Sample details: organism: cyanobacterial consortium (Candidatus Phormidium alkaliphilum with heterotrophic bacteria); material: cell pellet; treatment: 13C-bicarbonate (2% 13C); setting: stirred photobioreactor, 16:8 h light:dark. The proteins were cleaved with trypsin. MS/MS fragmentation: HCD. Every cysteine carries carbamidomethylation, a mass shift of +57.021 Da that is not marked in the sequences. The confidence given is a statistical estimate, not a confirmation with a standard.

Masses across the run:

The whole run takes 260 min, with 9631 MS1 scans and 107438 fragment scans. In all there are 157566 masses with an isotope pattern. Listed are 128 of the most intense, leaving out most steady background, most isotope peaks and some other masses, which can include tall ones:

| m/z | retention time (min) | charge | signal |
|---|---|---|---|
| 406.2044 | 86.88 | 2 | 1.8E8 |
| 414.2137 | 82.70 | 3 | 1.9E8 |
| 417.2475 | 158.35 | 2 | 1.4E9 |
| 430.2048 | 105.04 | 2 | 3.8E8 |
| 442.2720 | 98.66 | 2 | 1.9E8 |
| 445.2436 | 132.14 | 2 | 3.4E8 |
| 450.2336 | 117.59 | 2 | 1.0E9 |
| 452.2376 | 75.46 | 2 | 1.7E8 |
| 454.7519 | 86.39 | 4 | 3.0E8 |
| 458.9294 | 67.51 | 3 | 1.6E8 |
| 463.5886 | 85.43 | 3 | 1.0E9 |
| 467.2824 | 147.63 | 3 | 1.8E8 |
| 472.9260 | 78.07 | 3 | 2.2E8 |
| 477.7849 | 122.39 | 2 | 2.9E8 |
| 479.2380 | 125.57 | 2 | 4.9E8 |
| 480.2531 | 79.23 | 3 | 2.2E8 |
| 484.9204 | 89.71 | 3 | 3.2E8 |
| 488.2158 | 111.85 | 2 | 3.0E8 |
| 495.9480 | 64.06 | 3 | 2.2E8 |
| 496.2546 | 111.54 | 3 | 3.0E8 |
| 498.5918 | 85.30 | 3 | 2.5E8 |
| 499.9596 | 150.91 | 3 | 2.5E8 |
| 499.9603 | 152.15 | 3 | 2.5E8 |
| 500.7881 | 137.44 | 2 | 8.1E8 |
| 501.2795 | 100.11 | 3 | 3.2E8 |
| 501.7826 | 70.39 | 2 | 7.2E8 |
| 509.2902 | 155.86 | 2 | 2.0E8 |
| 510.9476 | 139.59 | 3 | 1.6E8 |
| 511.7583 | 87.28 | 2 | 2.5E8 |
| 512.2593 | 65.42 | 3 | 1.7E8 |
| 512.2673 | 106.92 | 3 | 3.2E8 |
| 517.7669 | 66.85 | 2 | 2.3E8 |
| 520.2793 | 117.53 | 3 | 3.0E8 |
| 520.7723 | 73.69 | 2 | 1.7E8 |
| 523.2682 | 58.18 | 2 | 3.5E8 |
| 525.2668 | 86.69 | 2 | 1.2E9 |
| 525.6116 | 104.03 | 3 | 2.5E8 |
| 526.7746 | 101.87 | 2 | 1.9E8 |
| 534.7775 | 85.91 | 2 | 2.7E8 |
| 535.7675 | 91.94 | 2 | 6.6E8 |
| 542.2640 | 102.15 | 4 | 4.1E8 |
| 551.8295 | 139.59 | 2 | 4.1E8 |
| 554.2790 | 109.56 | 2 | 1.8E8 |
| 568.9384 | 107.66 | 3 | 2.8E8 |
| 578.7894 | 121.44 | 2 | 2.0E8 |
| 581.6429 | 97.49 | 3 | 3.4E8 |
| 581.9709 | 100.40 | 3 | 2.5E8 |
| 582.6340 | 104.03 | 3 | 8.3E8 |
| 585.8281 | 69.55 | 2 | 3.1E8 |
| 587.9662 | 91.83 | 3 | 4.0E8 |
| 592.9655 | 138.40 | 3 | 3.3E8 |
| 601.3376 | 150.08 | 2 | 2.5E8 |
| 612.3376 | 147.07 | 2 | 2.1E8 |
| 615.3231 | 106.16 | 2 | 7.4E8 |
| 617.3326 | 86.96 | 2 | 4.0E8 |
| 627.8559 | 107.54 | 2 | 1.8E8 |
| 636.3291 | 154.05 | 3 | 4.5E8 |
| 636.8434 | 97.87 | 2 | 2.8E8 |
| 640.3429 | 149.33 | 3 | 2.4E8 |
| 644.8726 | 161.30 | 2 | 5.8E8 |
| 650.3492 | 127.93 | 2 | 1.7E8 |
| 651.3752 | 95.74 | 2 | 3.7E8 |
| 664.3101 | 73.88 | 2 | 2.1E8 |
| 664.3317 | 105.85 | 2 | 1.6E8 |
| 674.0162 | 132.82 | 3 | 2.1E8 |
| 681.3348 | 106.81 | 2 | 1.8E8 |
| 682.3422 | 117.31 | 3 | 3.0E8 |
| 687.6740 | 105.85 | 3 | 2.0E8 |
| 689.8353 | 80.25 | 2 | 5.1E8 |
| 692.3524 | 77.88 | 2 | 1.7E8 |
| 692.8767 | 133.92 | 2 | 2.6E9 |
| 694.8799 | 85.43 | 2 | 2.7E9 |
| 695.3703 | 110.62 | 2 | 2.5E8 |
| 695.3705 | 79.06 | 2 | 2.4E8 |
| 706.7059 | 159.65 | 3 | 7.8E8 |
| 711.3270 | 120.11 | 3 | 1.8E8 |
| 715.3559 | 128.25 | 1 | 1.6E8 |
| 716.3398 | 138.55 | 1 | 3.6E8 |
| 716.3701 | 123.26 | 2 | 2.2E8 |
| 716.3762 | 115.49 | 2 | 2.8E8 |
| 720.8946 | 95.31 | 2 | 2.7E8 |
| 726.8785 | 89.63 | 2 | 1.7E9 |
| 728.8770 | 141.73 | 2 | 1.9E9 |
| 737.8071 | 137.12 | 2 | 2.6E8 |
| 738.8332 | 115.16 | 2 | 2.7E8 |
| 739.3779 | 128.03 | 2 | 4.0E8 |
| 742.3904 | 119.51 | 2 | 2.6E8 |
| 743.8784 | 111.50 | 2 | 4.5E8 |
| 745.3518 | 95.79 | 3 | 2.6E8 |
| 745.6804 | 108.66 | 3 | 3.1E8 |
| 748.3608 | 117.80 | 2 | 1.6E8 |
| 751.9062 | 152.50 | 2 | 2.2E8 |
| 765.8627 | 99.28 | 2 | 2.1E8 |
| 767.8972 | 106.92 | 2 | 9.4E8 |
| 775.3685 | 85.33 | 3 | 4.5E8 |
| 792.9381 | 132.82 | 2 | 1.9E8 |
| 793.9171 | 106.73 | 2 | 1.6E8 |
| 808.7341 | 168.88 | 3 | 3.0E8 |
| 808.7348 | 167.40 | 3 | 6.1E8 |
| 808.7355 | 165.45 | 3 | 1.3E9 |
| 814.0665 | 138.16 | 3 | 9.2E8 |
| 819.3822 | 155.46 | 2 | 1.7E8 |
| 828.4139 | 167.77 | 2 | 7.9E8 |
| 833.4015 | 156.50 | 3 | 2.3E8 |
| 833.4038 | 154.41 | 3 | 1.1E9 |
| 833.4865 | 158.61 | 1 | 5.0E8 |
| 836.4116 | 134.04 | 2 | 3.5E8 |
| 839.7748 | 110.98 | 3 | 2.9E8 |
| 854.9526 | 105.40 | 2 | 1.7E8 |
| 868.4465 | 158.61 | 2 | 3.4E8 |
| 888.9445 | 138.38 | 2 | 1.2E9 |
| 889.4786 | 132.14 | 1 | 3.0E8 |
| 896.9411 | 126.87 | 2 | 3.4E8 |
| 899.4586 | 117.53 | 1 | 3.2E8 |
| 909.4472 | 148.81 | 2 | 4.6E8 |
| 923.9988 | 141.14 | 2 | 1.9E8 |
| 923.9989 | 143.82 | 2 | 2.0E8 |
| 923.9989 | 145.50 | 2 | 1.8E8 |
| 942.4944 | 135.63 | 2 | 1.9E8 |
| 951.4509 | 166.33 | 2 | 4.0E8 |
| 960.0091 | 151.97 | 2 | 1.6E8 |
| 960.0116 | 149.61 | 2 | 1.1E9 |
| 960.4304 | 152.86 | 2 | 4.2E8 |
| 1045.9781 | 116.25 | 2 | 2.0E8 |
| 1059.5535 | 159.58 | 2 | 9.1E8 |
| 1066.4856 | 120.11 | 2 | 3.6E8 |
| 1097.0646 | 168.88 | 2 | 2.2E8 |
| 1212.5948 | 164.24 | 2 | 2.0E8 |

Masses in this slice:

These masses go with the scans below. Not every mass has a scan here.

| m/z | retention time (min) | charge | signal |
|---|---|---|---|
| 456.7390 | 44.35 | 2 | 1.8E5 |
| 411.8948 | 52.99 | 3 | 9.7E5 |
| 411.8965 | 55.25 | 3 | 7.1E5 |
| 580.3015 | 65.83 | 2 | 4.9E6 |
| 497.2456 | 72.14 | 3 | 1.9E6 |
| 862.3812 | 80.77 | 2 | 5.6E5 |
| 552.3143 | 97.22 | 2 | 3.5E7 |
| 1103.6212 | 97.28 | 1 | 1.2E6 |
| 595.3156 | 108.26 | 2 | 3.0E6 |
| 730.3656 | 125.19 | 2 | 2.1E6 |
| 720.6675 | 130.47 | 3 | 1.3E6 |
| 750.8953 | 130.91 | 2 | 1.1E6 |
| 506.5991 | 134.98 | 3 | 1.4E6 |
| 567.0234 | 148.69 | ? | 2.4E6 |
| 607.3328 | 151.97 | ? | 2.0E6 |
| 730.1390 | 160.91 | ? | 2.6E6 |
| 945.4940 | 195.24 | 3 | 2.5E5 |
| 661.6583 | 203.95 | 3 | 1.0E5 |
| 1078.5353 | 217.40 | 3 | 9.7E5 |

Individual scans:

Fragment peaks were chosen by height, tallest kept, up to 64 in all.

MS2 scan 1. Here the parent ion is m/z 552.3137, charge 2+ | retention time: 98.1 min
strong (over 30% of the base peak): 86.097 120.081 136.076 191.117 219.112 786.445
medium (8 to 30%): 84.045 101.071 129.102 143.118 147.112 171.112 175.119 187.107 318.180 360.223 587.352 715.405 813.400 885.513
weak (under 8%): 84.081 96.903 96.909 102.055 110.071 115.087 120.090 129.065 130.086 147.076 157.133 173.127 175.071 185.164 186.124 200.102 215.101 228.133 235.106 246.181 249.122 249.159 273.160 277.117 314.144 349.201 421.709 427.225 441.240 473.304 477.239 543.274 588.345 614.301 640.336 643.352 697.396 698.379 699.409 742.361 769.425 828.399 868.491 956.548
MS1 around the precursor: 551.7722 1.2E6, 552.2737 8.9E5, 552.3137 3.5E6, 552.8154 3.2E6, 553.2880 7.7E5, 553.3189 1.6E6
Annotation: y1 147.112 | y2 246.181 | y3 360.223 | y4 473.304 | y5 587.352 | y6 715.405 | y7 786.445 | y8 885.513 | y9 956.548 | b2 219.112 | b3 318.180 | y1-H2O 129.102 | y1-NH3 130.086 | y6-NH3 698.379 | y7-NH3 769.425 | y8-NH3 868.491 | a2 191.117 | int. AV-CO 143.118 | int. AV 171.112 | int. AQ 200.102 | int. NL 228.133 | int. AQN 314.144 | immonium Q-NH3 84.045 | immonium K-NH3 84.081 | immonium L/I 86.097 | immonium Q 101.071 | immonium F 120.081
Sequence: FAVAQNLNVK 99%

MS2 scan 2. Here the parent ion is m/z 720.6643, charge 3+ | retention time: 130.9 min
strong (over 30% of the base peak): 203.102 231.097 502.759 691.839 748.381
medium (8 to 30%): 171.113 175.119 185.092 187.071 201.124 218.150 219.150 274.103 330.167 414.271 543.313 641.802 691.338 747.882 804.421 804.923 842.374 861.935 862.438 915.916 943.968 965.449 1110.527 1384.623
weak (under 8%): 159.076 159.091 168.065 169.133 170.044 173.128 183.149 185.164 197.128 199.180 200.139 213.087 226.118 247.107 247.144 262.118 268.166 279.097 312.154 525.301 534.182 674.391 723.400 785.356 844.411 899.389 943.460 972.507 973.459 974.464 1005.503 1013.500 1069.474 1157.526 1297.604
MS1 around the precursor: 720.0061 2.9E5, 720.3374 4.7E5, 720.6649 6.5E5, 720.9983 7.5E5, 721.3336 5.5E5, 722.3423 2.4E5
Annotation: y2 218.150 | y4 414.271 | y5 543.313 | y7 844.411 | y8 973.459 | y9 1110.527 | y14²⁺ 842.374 | y15²⁺ 915.916 | y16²⁺ 965.449 | b2 231.097 | b3 330.167 | y2-H2O 200.139 | y2-NH3 201.124 | y5-H2O 525.301 | b2-H2O 213.087 | b3-H2O 312.154 | a2 203.102 | int. PVA 268.166 | immonium W 159.091 | y8 iso1 974.464
Sequence: TQ(deam)VFDNASWHEWDEPVAK 90%

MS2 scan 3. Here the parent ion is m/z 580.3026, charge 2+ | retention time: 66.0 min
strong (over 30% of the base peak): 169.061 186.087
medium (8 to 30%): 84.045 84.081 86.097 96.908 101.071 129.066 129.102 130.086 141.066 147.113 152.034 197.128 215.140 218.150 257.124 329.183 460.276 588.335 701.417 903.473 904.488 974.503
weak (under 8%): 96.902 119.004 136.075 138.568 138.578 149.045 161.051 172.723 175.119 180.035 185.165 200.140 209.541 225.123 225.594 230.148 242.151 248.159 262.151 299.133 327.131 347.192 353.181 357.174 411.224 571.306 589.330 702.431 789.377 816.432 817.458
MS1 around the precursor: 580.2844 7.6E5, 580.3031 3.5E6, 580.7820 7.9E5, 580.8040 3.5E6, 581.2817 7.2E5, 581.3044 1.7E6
Annotation: y1 147.113 | y2 218.150 | y3 347.192 | y4 460.276 | y5 588.335 | y6 701.417 | y8 903.473 | b2 186.087 | b3 257.124 | y1-H2O 129.102 | y1-NH3 130.086 | y2-H2O 200.140 | y3-H2O 329.183 | b2-NH3 169.061 | b4-NH3 327.131 | int. IQ 242.151 | int. DIQ 357.174 | immonium E-H2O 84.045 | immonium K-NH3 84.081 | immonium L/I 86.097 | immonium Q 101.071
Sequence: GQASDIQIEAK 99%

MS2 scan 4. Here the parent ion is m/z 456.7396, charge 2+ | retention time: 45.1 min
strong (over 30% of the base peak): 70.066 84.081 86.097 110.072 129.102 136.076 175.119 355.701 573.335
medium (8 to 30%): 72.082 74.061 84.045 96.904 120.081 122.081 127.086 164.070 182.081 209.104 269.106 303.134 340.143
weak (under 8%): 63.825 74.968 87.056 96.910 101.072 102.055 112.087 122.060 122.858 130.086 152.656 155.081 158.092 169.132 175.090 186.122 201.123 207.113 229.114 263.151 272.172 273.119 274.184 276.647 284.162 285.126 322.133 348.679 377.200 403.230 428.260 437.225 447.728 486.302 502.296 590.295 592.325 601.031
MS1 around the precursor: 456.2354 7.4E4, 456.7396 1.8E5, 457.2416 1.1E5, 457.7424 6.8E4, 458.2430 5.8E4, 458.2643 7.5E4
Annotation: y1 175.119 | y3 403.230 | y4 502.296 | y5 573.335 | y6²⁺ 355.701 | b3 340.143 | y1-NH3 158.092 | y2-NH3 273.119 | b3-H2O 322.133 | a2 175.090 | int. HA 209.104 | int. MH 269.106 | immonium V 72.082 | immonium L/I 86.097 | immonium H 110.072 | immonium R-NH3 112.087
Sequence: AMHAVIDR 80%

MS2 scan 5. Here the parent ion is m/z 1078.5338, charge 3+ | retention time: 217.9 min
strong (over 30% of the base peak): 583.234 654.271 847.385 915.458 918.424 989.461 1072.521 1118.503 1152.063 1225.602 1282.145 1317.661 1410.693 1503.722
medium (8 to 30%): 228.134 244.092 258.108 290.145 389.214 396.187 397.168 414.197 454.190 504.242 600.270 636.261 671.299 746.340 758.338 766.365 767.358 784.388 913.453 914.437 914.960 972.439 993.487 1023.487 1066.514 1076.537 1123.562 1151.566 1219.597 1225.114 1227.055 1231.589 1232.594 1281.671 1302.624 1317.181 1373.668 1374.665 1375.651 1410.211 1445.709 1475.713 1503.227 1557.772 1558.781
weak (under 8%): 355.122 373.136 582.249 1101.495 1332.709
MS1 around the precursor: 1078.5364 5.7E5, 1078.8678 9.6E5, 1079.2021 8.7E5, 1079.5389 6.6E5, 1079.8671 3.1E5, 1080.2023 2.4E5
Annotation: y2 290.145 | y3 389.214 | y11 1232.594 | y13 1374.665 | y14 1445.709 | y15 1558.781 | y17²⁺ 915.458 | y19²⁺ 1023.487 | y21²⁺ 1123.562 | y22²⁺ 1152.063 | y23²⁺ 1225.602 | y24²⁺ 1282.145 | y25²⁺ 1317.661 | y27²⁺ 1410.693 | y29²⁺ 1503.722 | b2 228.134 | b4 414.197 | b6 600.270 | b7 671.299 | b8 784.388 | y10-H2O 1101.495 | y26-NH3²⁺ 1373.668 | b4-H2O 396.187 | b4-NH3 397.168 | b5-NH3 454.190 | b6-H2O 582.249 | b6-NH3 583.234 | b7-NH3 654.271 | b8-H2O 766.365 | b8-NH3 767.358 | b9-H2O 913.453 | b9-NH3 914.437 | precursor-H2O³⁺ 1072.521 | int. GEG 244.092 | int. GEA 258.108
Sequence: QVGEGEAIFGTVTDRDLAAAIEAATSQE(me)VDR 20% / QVGEGEAIFGTVTDRDLAAAIE(me)AATSQEVDR 20%
The doubt is over which residue is modified.

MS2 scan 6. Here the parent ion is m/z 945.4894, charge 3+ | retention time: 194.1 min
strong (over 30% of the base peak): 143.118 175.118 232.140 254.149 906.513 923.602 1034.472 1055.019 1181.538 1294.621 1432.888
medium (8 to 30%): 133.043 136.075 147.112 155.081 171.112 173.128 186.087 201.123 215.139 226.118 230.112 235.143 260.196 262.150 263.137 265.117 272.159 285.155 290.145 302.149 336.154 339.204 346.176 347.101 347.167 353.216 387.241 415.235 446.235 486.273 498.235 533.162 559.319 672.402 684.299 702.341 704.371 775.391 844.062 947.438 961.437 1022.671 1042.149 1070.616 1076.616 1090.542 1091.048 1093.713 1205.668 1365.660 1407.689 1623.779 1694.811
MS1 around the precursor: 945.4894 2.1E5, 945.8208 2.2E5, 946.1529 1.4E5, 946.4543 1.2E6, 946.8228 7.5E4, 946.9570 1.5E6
Annotation: y1 147.112 | y2 260.196 | y6 704.371 | y12 1407.689 | y14 1623.779 | y15 1694.811 | y19²⁺ 1055.019 | y20²⁺ 1090.542 | b2 171.112 | b3 272.159 | b3-H2O 254.149 | b4-H2O 353.216 | a2 143.118 | y20²⁺ iso1 1091.048
Sequence: GITVNAVAPGFIATDMTDDLKSDEILK 90%
Apparently also in the isolation window: YVTYAIFSGDASVLDDR/2 at m/z 946.45, with y1 175.118 | b2 263.137 | y2 290.145 | y7 775.391 | y9 947.438 | y10 1034.472 | y11 1181.538 | y12 1294.621 | y13 1365.660

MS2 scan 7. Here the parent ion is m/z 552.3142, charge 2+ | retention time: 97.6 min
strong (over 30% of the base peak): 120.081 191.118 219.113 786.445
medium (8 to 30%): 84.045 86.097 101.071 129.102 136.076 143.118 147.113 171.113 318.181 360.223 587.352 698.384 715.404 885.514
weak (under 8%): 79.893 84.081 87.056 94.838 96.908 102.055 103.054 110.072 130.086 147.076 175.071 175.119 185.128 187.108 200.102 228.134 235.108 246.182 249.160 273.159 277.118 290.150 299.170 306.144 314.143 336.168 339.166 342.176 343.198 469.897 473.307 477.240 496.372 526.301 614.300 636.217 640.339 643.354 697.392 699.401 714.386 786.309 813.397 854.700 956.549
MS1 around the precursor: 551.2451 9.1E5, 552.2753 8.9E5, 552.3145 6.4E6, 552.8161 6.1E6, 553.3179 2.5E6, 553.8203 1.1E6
Same precursor as scan 1. Recurring here: scan 1's y2, y3, y4, y5, y6, y7, y8 and y9.
Annotation: y1 147.113 | y2 246.182 | y3 360.223 | y4 473.307 | y5 587.352 | y6 715.404 | y7 786.445 | y8 885.514 | y9 956.549 | b2 219.113 | b3 318.181 | y1-H2O 129.102 | y1-NH3 130.086 | y3-NH3 343.198 | y6-NH3 698.384 | a2 191.118 | int. AV-CO 143.118 | int. AV 171.113 | int. AQ 200.102 | int. NL 228.134 | int. VAQ 299.170 | int. AQN 314.143 | int. NLN 342.176 | immonium Q-NH3 84.045 | immonium K-NH3 84.081 | immonium L/I 86.097 | immonium N 87.056 | immonium Q 101.071 | immonium F 120.081
Sequence: FAVAQNLNVK 99%

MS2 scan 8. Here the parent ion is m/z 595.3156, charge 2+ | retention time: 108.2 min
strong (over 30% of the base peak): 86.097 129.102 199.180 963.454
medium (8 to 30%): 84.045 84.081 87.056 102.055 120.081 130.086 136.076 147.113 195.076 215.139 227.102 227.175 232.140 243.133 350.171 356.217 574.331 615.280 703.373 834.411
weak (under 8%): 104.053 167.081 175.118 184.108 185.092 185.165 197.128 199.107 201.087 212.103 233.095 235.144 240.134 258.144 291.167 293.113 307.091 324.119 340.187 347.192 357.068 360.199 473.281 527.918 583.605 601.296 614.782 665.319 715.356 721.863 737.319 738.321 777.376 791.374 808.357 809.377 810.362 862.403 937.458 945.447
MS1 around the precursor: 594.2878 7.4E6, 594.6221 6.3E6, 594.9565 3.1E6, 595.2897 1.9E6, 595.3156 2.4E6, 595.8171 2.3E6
Annotation: y1 175.118 | y2 232.140 | y3 360.199 | y4 473.281 | y5 574.331 | y6 703.373 | y7 834.411 | y8 963.454 | b2 227.175 | b3 356.217 | y8-H2O 945.447 | a2 199.180 | int. TL-H2O 197.128 | int. TL 215.139 | int. IE 243.133 | immonium E-H2O 84.045 | immonium L/I 86.097 | immonium E 102.055 | immonium M 104.053
Sequence: LIEMETLQGR 99%

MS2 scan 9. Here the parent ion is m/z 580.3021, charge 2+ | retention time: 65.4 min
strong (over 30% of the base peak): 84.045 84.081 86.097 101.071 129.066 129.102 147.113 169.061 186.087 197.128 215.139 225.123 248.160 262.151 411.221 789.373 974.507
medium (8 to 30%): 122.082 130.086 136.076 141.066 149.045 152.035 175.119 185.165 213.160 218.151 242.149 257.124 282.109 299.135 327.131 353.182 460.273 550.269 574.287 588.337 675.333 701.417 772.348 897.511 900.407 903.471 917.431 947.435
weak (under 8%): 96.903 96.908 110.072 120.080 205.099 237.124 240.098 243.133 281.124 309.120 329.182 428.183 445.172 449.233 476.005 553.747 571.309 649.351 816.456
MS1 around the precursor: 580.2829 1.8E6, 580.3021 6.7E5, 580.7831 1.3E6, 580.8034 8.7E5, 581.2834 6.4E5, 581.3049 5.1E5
The same precursor as scan 3. The peaks in common include that scan's b2, b3, y1, y2, y4, y5, y6 and y8.
Annotation: y1 147.113 | y2 218.151 | y4 460.273 | y5 588.337 | y6 701.417 | y7 816.456 | y8 903.471 | y9 974.507 | b2 186.087 | b3 257.124 | y1-H2O 129.102 | y1-NH3 130.086 | y3-H2O 329.182 | y5-NH3 571.309 | b2-NH3 169.061 | b3-NH3 240.098 | b4-NH3 327.131 | immonium E-H2O 84.045 | immonium K-NH3 84.081 | immonium L/I 86.097 | immonium Q 101.071
Sequence: GQASDIQIEAK 99%
Apparently also in the isolation window: ELQNTYYTK/2 at m/z 580.29, with b2 243.133 | y2 248.160 | y3 411.221 | y4 574.287 | y5 675.333 | y6 789.373 | y7 917.431

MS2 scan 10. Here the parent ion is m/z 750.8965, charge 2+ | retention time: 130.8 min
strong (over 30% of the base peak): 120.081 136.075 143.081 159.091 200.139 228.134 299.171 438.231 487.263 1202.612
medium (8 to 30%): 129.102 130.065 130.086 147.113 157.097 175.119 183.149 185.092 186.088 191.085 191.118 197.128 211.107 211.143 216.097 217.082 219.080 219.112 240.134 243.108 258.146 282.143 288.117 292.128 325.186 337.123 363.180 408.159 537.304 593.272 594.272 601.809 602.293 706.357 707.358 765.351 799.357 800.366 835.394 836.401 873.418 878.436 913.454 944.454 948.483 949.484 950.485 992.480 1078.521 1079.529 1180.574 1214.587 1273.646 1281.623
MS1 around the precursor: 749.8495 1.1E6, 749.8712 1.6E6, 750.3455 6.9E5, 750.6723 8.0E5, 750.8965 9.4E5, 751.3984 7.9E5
Annotation: y1 175.119 | y4 487.263 | y5 602.293 | y6 765.351 | y7 878.436 | y8 992.480 | y10 1202.612 | y10²⁺ 601.809 | y11 1273.646 | b2 228.134 | b3 299.171 | b2-NH3 211.107 | b3-NH3 282.143 | a2 200.139 | int. PLN 325.186 | immonium Y 136.075
Sequence: NLAPLNLYDSPQR 99%

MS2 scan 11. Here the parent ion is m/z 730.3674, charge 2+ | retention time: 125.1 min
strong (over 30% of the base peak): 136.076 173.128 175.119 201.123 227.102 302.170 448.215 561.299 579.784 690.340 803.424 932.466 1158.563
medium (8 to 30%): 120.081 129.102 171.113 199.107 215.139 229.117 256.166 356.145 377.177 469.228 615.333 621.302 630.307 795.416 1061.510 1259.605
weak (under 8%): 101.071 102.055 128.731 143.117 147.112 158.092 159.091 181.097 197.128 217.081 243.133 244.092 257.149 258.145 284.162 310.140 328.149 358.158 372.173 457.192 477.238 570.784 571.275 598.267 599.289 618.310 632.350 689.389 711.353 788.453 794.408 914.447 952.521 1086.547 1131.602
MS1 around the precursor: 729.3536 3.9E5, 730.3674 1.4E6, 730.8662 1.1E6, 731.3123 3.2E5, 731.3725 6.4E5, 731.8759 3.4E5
Annotation: y1 175.119 | y3 377.177 | y4 448.215 | y5 561.299 | y6 690.340 | y7 803.424 | y8 932.466 | y9 1061.510 | y10 1158.563 | y10²⁺ 579.784 | y11 1259.605 | y11²⁺ 630.307 | b2 201.123 | b3 302.170 | y1-NH3 158.092 | y8-H2O 914.447 | y10-H2O²⁺ 570.784 | y10-NH3²⁺ 571.275 | y11-H2O²⁺ 621.302 | b3-H2O 284.162 | a2 173.128 | int. TP-CO 171.113 | int. TP-H2O 181.097 | int. LT-H2O 197.128 | int. TP 199.107 | int. LT 215.139 | int. PE 227.102 | int. EL 243.133 | int. TPE-H2O 310.140 | int. TPE 328.149 | int. PEE 356.145 | int. EEL 372.173 | int. TPEE 457.192 | int. PEEL 469.228 | int. PEELE 598.267 | int. PEELEL 711.353 | immonium E 102.055
Sequence: SLTPEELELASDR 99%

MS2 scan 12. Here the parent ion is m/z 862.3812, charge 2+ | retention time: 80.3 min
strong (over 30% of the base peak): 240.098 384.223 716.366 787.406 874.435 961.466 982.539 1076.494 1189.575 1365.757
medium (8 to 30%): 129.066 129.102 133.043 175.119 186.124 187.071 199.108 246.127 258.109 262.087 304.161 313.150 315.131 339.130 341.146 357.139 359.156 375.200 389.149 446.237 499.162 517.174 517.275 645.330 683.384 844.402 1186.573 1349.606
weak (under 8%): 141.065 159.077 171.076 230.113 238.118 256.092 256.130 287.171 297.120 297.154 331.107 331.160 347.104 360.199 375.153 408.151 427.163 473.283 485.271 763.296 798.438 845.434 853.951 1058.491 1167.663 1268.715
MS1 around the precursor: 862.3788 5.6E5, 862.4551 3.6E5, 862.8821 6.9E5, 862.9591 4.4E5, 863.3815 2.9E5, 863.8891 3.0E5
Annotation: none made
Sequence: unassigned

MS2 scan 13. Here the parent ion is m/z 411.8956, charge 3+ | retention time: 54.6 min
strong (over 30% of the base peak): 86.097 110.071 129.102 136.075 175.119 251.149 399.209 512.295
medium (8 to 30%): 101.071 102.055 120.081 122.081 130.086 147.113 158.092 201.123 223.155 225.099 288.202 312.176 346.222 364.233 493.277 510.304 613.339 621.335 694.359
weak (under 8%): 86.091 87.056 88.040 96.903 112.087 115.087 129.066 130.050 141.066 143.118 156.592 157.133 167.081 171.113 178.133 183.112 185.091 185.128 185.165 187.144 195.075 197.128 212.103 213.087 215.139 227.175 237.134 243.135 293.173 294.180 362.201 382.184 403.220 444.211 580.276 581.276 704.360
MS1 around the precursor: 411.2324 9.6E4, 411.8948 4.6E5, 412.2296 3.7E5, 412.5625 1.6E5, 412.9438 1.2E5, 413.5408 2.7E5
Annotation: y1 175.119 | y2 312.176 | y2²⁺ 156.592 | y3 399.209 | y4 512.295 | y5 613.339 | b2 251.149 | b3 364.233 | b4 493.277 | b5 621.335 | y1-NH3 158.092 | y3-NH3 382.184 | y6-H2O²⁺ 362.201 | b3-H2O 346.222 | a2 223.155 | int. LS-H2O 183.112 | int. TL-CO 187.144 | int. TL-H2O 197.128 | int. LS 201.123 | int. TL 215.139 | int. SH 225.099 | int. II 227.175 | int. IE 243.135 | immonium L/I 86.097 | immonium Q 101.071 | immonium E 102.055 | immonium H 110.071 | immonium R-NH3 112.087
Sequence: HIIEQTLSHR 99%

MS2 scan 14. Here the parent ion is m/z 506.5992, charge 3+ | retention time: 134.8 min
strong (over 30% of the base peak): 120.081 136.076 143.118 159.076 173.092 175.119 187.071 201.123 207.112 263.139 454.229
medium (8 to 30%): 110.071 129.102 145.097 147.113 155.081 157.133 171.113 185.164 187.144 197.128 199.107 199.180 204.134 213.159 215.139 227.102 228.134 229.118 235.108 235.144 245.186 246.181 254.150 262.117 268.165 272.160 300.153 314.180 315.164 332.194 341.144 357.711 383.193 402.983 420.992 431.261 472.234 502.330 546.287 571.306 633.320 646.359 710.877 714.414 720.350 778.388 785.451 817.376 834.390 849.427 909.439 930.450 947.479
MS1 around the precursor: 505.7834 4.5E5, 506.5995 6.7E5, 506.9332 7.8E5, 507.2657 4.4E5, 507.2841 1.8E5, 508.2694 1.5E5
Annotation: y1 147.113 | y2 204.134 | y3 332.194 | y4 431.261 | y5 546.287 | y6 633.320 | y7 720.350 | y8 834.390 | y9 947.479 | b2 187.071 | b3 300.153 | b5 472.234 | b6 571.306 | y1-H2O 129.102 | y3-H2O 314.180 | y3-NH3 315.164 | y8-NH3 817.376 | y9-NH3 930.450 | b4-H2O 383.193 | b5-H2O 454.229 | a2 159.076 | a3 272.160
Sequence: DAITAVINSSDVQGK 99%

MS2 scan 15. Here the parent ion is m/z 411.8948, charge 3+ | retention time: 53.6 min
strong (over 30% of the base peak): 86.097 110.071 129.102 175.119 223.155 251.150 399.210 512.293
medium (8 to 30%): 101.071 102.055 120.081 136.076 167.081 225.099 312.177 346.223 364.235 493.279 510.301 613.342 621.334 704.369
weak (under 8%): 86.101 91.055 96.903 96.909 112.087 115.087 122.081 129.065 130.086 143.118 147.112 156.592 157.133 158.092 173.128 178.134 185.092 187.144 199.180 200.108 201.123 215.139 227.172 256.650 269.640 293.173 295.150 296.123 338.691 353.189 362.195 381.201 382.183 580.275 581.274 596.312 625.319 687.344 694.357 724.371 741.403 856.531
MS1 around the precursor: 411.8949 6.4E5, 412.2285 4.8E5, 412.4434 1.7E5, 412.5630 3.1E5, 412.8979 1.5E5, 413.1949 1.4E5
Same precursor as scan 13. Shared peaks include that scan's b4, b5, y1, y2, y2²⁺, y3, y4 and y5.
Annotation: y1 175.119 | y2 312.177 | y2²⁺ 156.592 | y3 399.210 | y3²⁺ 200.108 | y4 512.293 | y4²⁺ 256.650 | y5 613.342 | y6 741.403 | b2 251.150 | b3 364.235 | b4 493.279 | b5 621.334 | y1-NH3 158.092 | y2-NH3 295.150 | y3-H2O 381.201 | y3-NH3 382.183 | y5-NH3 596.312 | y6-NH3 724.371 | y6-H2O²⁺ 362.195 | b3-H2O 346.223 | b6-H2O 704.369 | a2 223.155 | int. LS-CO 173.128 | int. TL-CO 187.144 | int. LS 201.123 | int. TL 215.139 | int. SH 225.099 | immonium L/I 86.097 | immonium Q 101.071 | immonium E 102.055 | immonium H 110.071 | immonium R-NH3 112.087
Sequence: HIIEQTLSHR 99%

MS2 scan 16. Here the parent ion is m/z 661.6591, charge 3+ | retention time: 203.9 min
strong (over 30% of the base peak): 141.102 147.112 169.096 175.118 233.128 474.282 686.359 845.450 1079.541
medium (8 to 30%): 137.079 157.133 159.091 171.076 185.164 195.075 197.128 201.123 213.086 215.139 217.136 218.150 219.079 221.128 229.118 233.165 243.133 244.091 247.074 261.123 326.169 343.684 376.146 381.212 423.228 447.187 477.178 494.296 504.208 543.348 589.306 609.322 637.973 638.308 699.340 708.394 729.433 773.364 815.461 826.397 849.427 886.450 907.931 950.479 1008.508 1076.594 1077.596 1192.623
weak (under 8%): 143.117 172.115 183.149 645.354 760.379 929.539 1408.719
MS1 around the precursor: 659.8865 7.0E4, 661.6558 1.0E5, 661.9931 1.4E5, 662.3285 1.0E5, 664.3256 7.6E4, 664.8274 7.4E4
Annotation: y1 175.118 | y3 474.282 | y4 589.306 | y5 686.359 | y5²⁺ 343.684 | y6 849.427 | y7 950.479 | b7-H2O 773.364 | b8-H2O 886.450 | a2 217.136 | int. PDL 326.169 | immonium W 159.091
Sequence: MLTCATLLETYPDLWR 90%

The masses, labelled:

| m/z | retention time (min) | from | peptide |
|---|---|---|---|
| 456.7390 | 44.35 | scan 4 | AMHAVIDR (uncertain) |
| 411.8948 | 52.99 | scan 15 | HIIEQTLSHR |
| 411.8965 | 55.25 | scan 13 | HIIEQTLSHR |
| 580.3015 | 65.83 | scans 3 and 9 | GQASDIQIEAK |
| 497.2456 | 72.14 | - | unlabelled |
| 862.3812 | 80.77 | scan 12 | unlabelled |
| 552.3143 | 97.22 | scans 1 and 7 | FAVAQNLNVK |
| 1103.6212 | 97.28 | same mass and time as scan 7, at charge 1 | FAVAQNLNVK |
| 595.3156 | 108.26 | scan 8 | LIEMETLQGR |
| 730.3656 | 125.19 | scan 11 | SLTPEELELASDR |
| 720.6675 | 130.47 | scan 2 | TQ(deam)VFDNASWHEWDEPVAK |
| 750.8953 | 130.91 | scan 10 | NLAPLNLYDSPQR |
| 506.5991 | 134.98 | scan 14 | DAITAVINSSDVQGK |
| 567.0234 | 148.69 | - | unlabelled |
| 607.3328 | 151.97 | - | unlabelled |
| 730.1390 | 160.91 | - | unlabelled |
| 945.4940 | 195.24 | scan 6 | GITVNAVAPGFIATDMTDDLKSDEILK |
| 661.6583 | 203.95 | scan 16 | MLTCATLLETYPDLWR |
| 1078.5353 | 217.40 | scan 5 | QVGEGEAIFGTVTDRDLAAAIEAATSQE(me)VDR (only a guess) |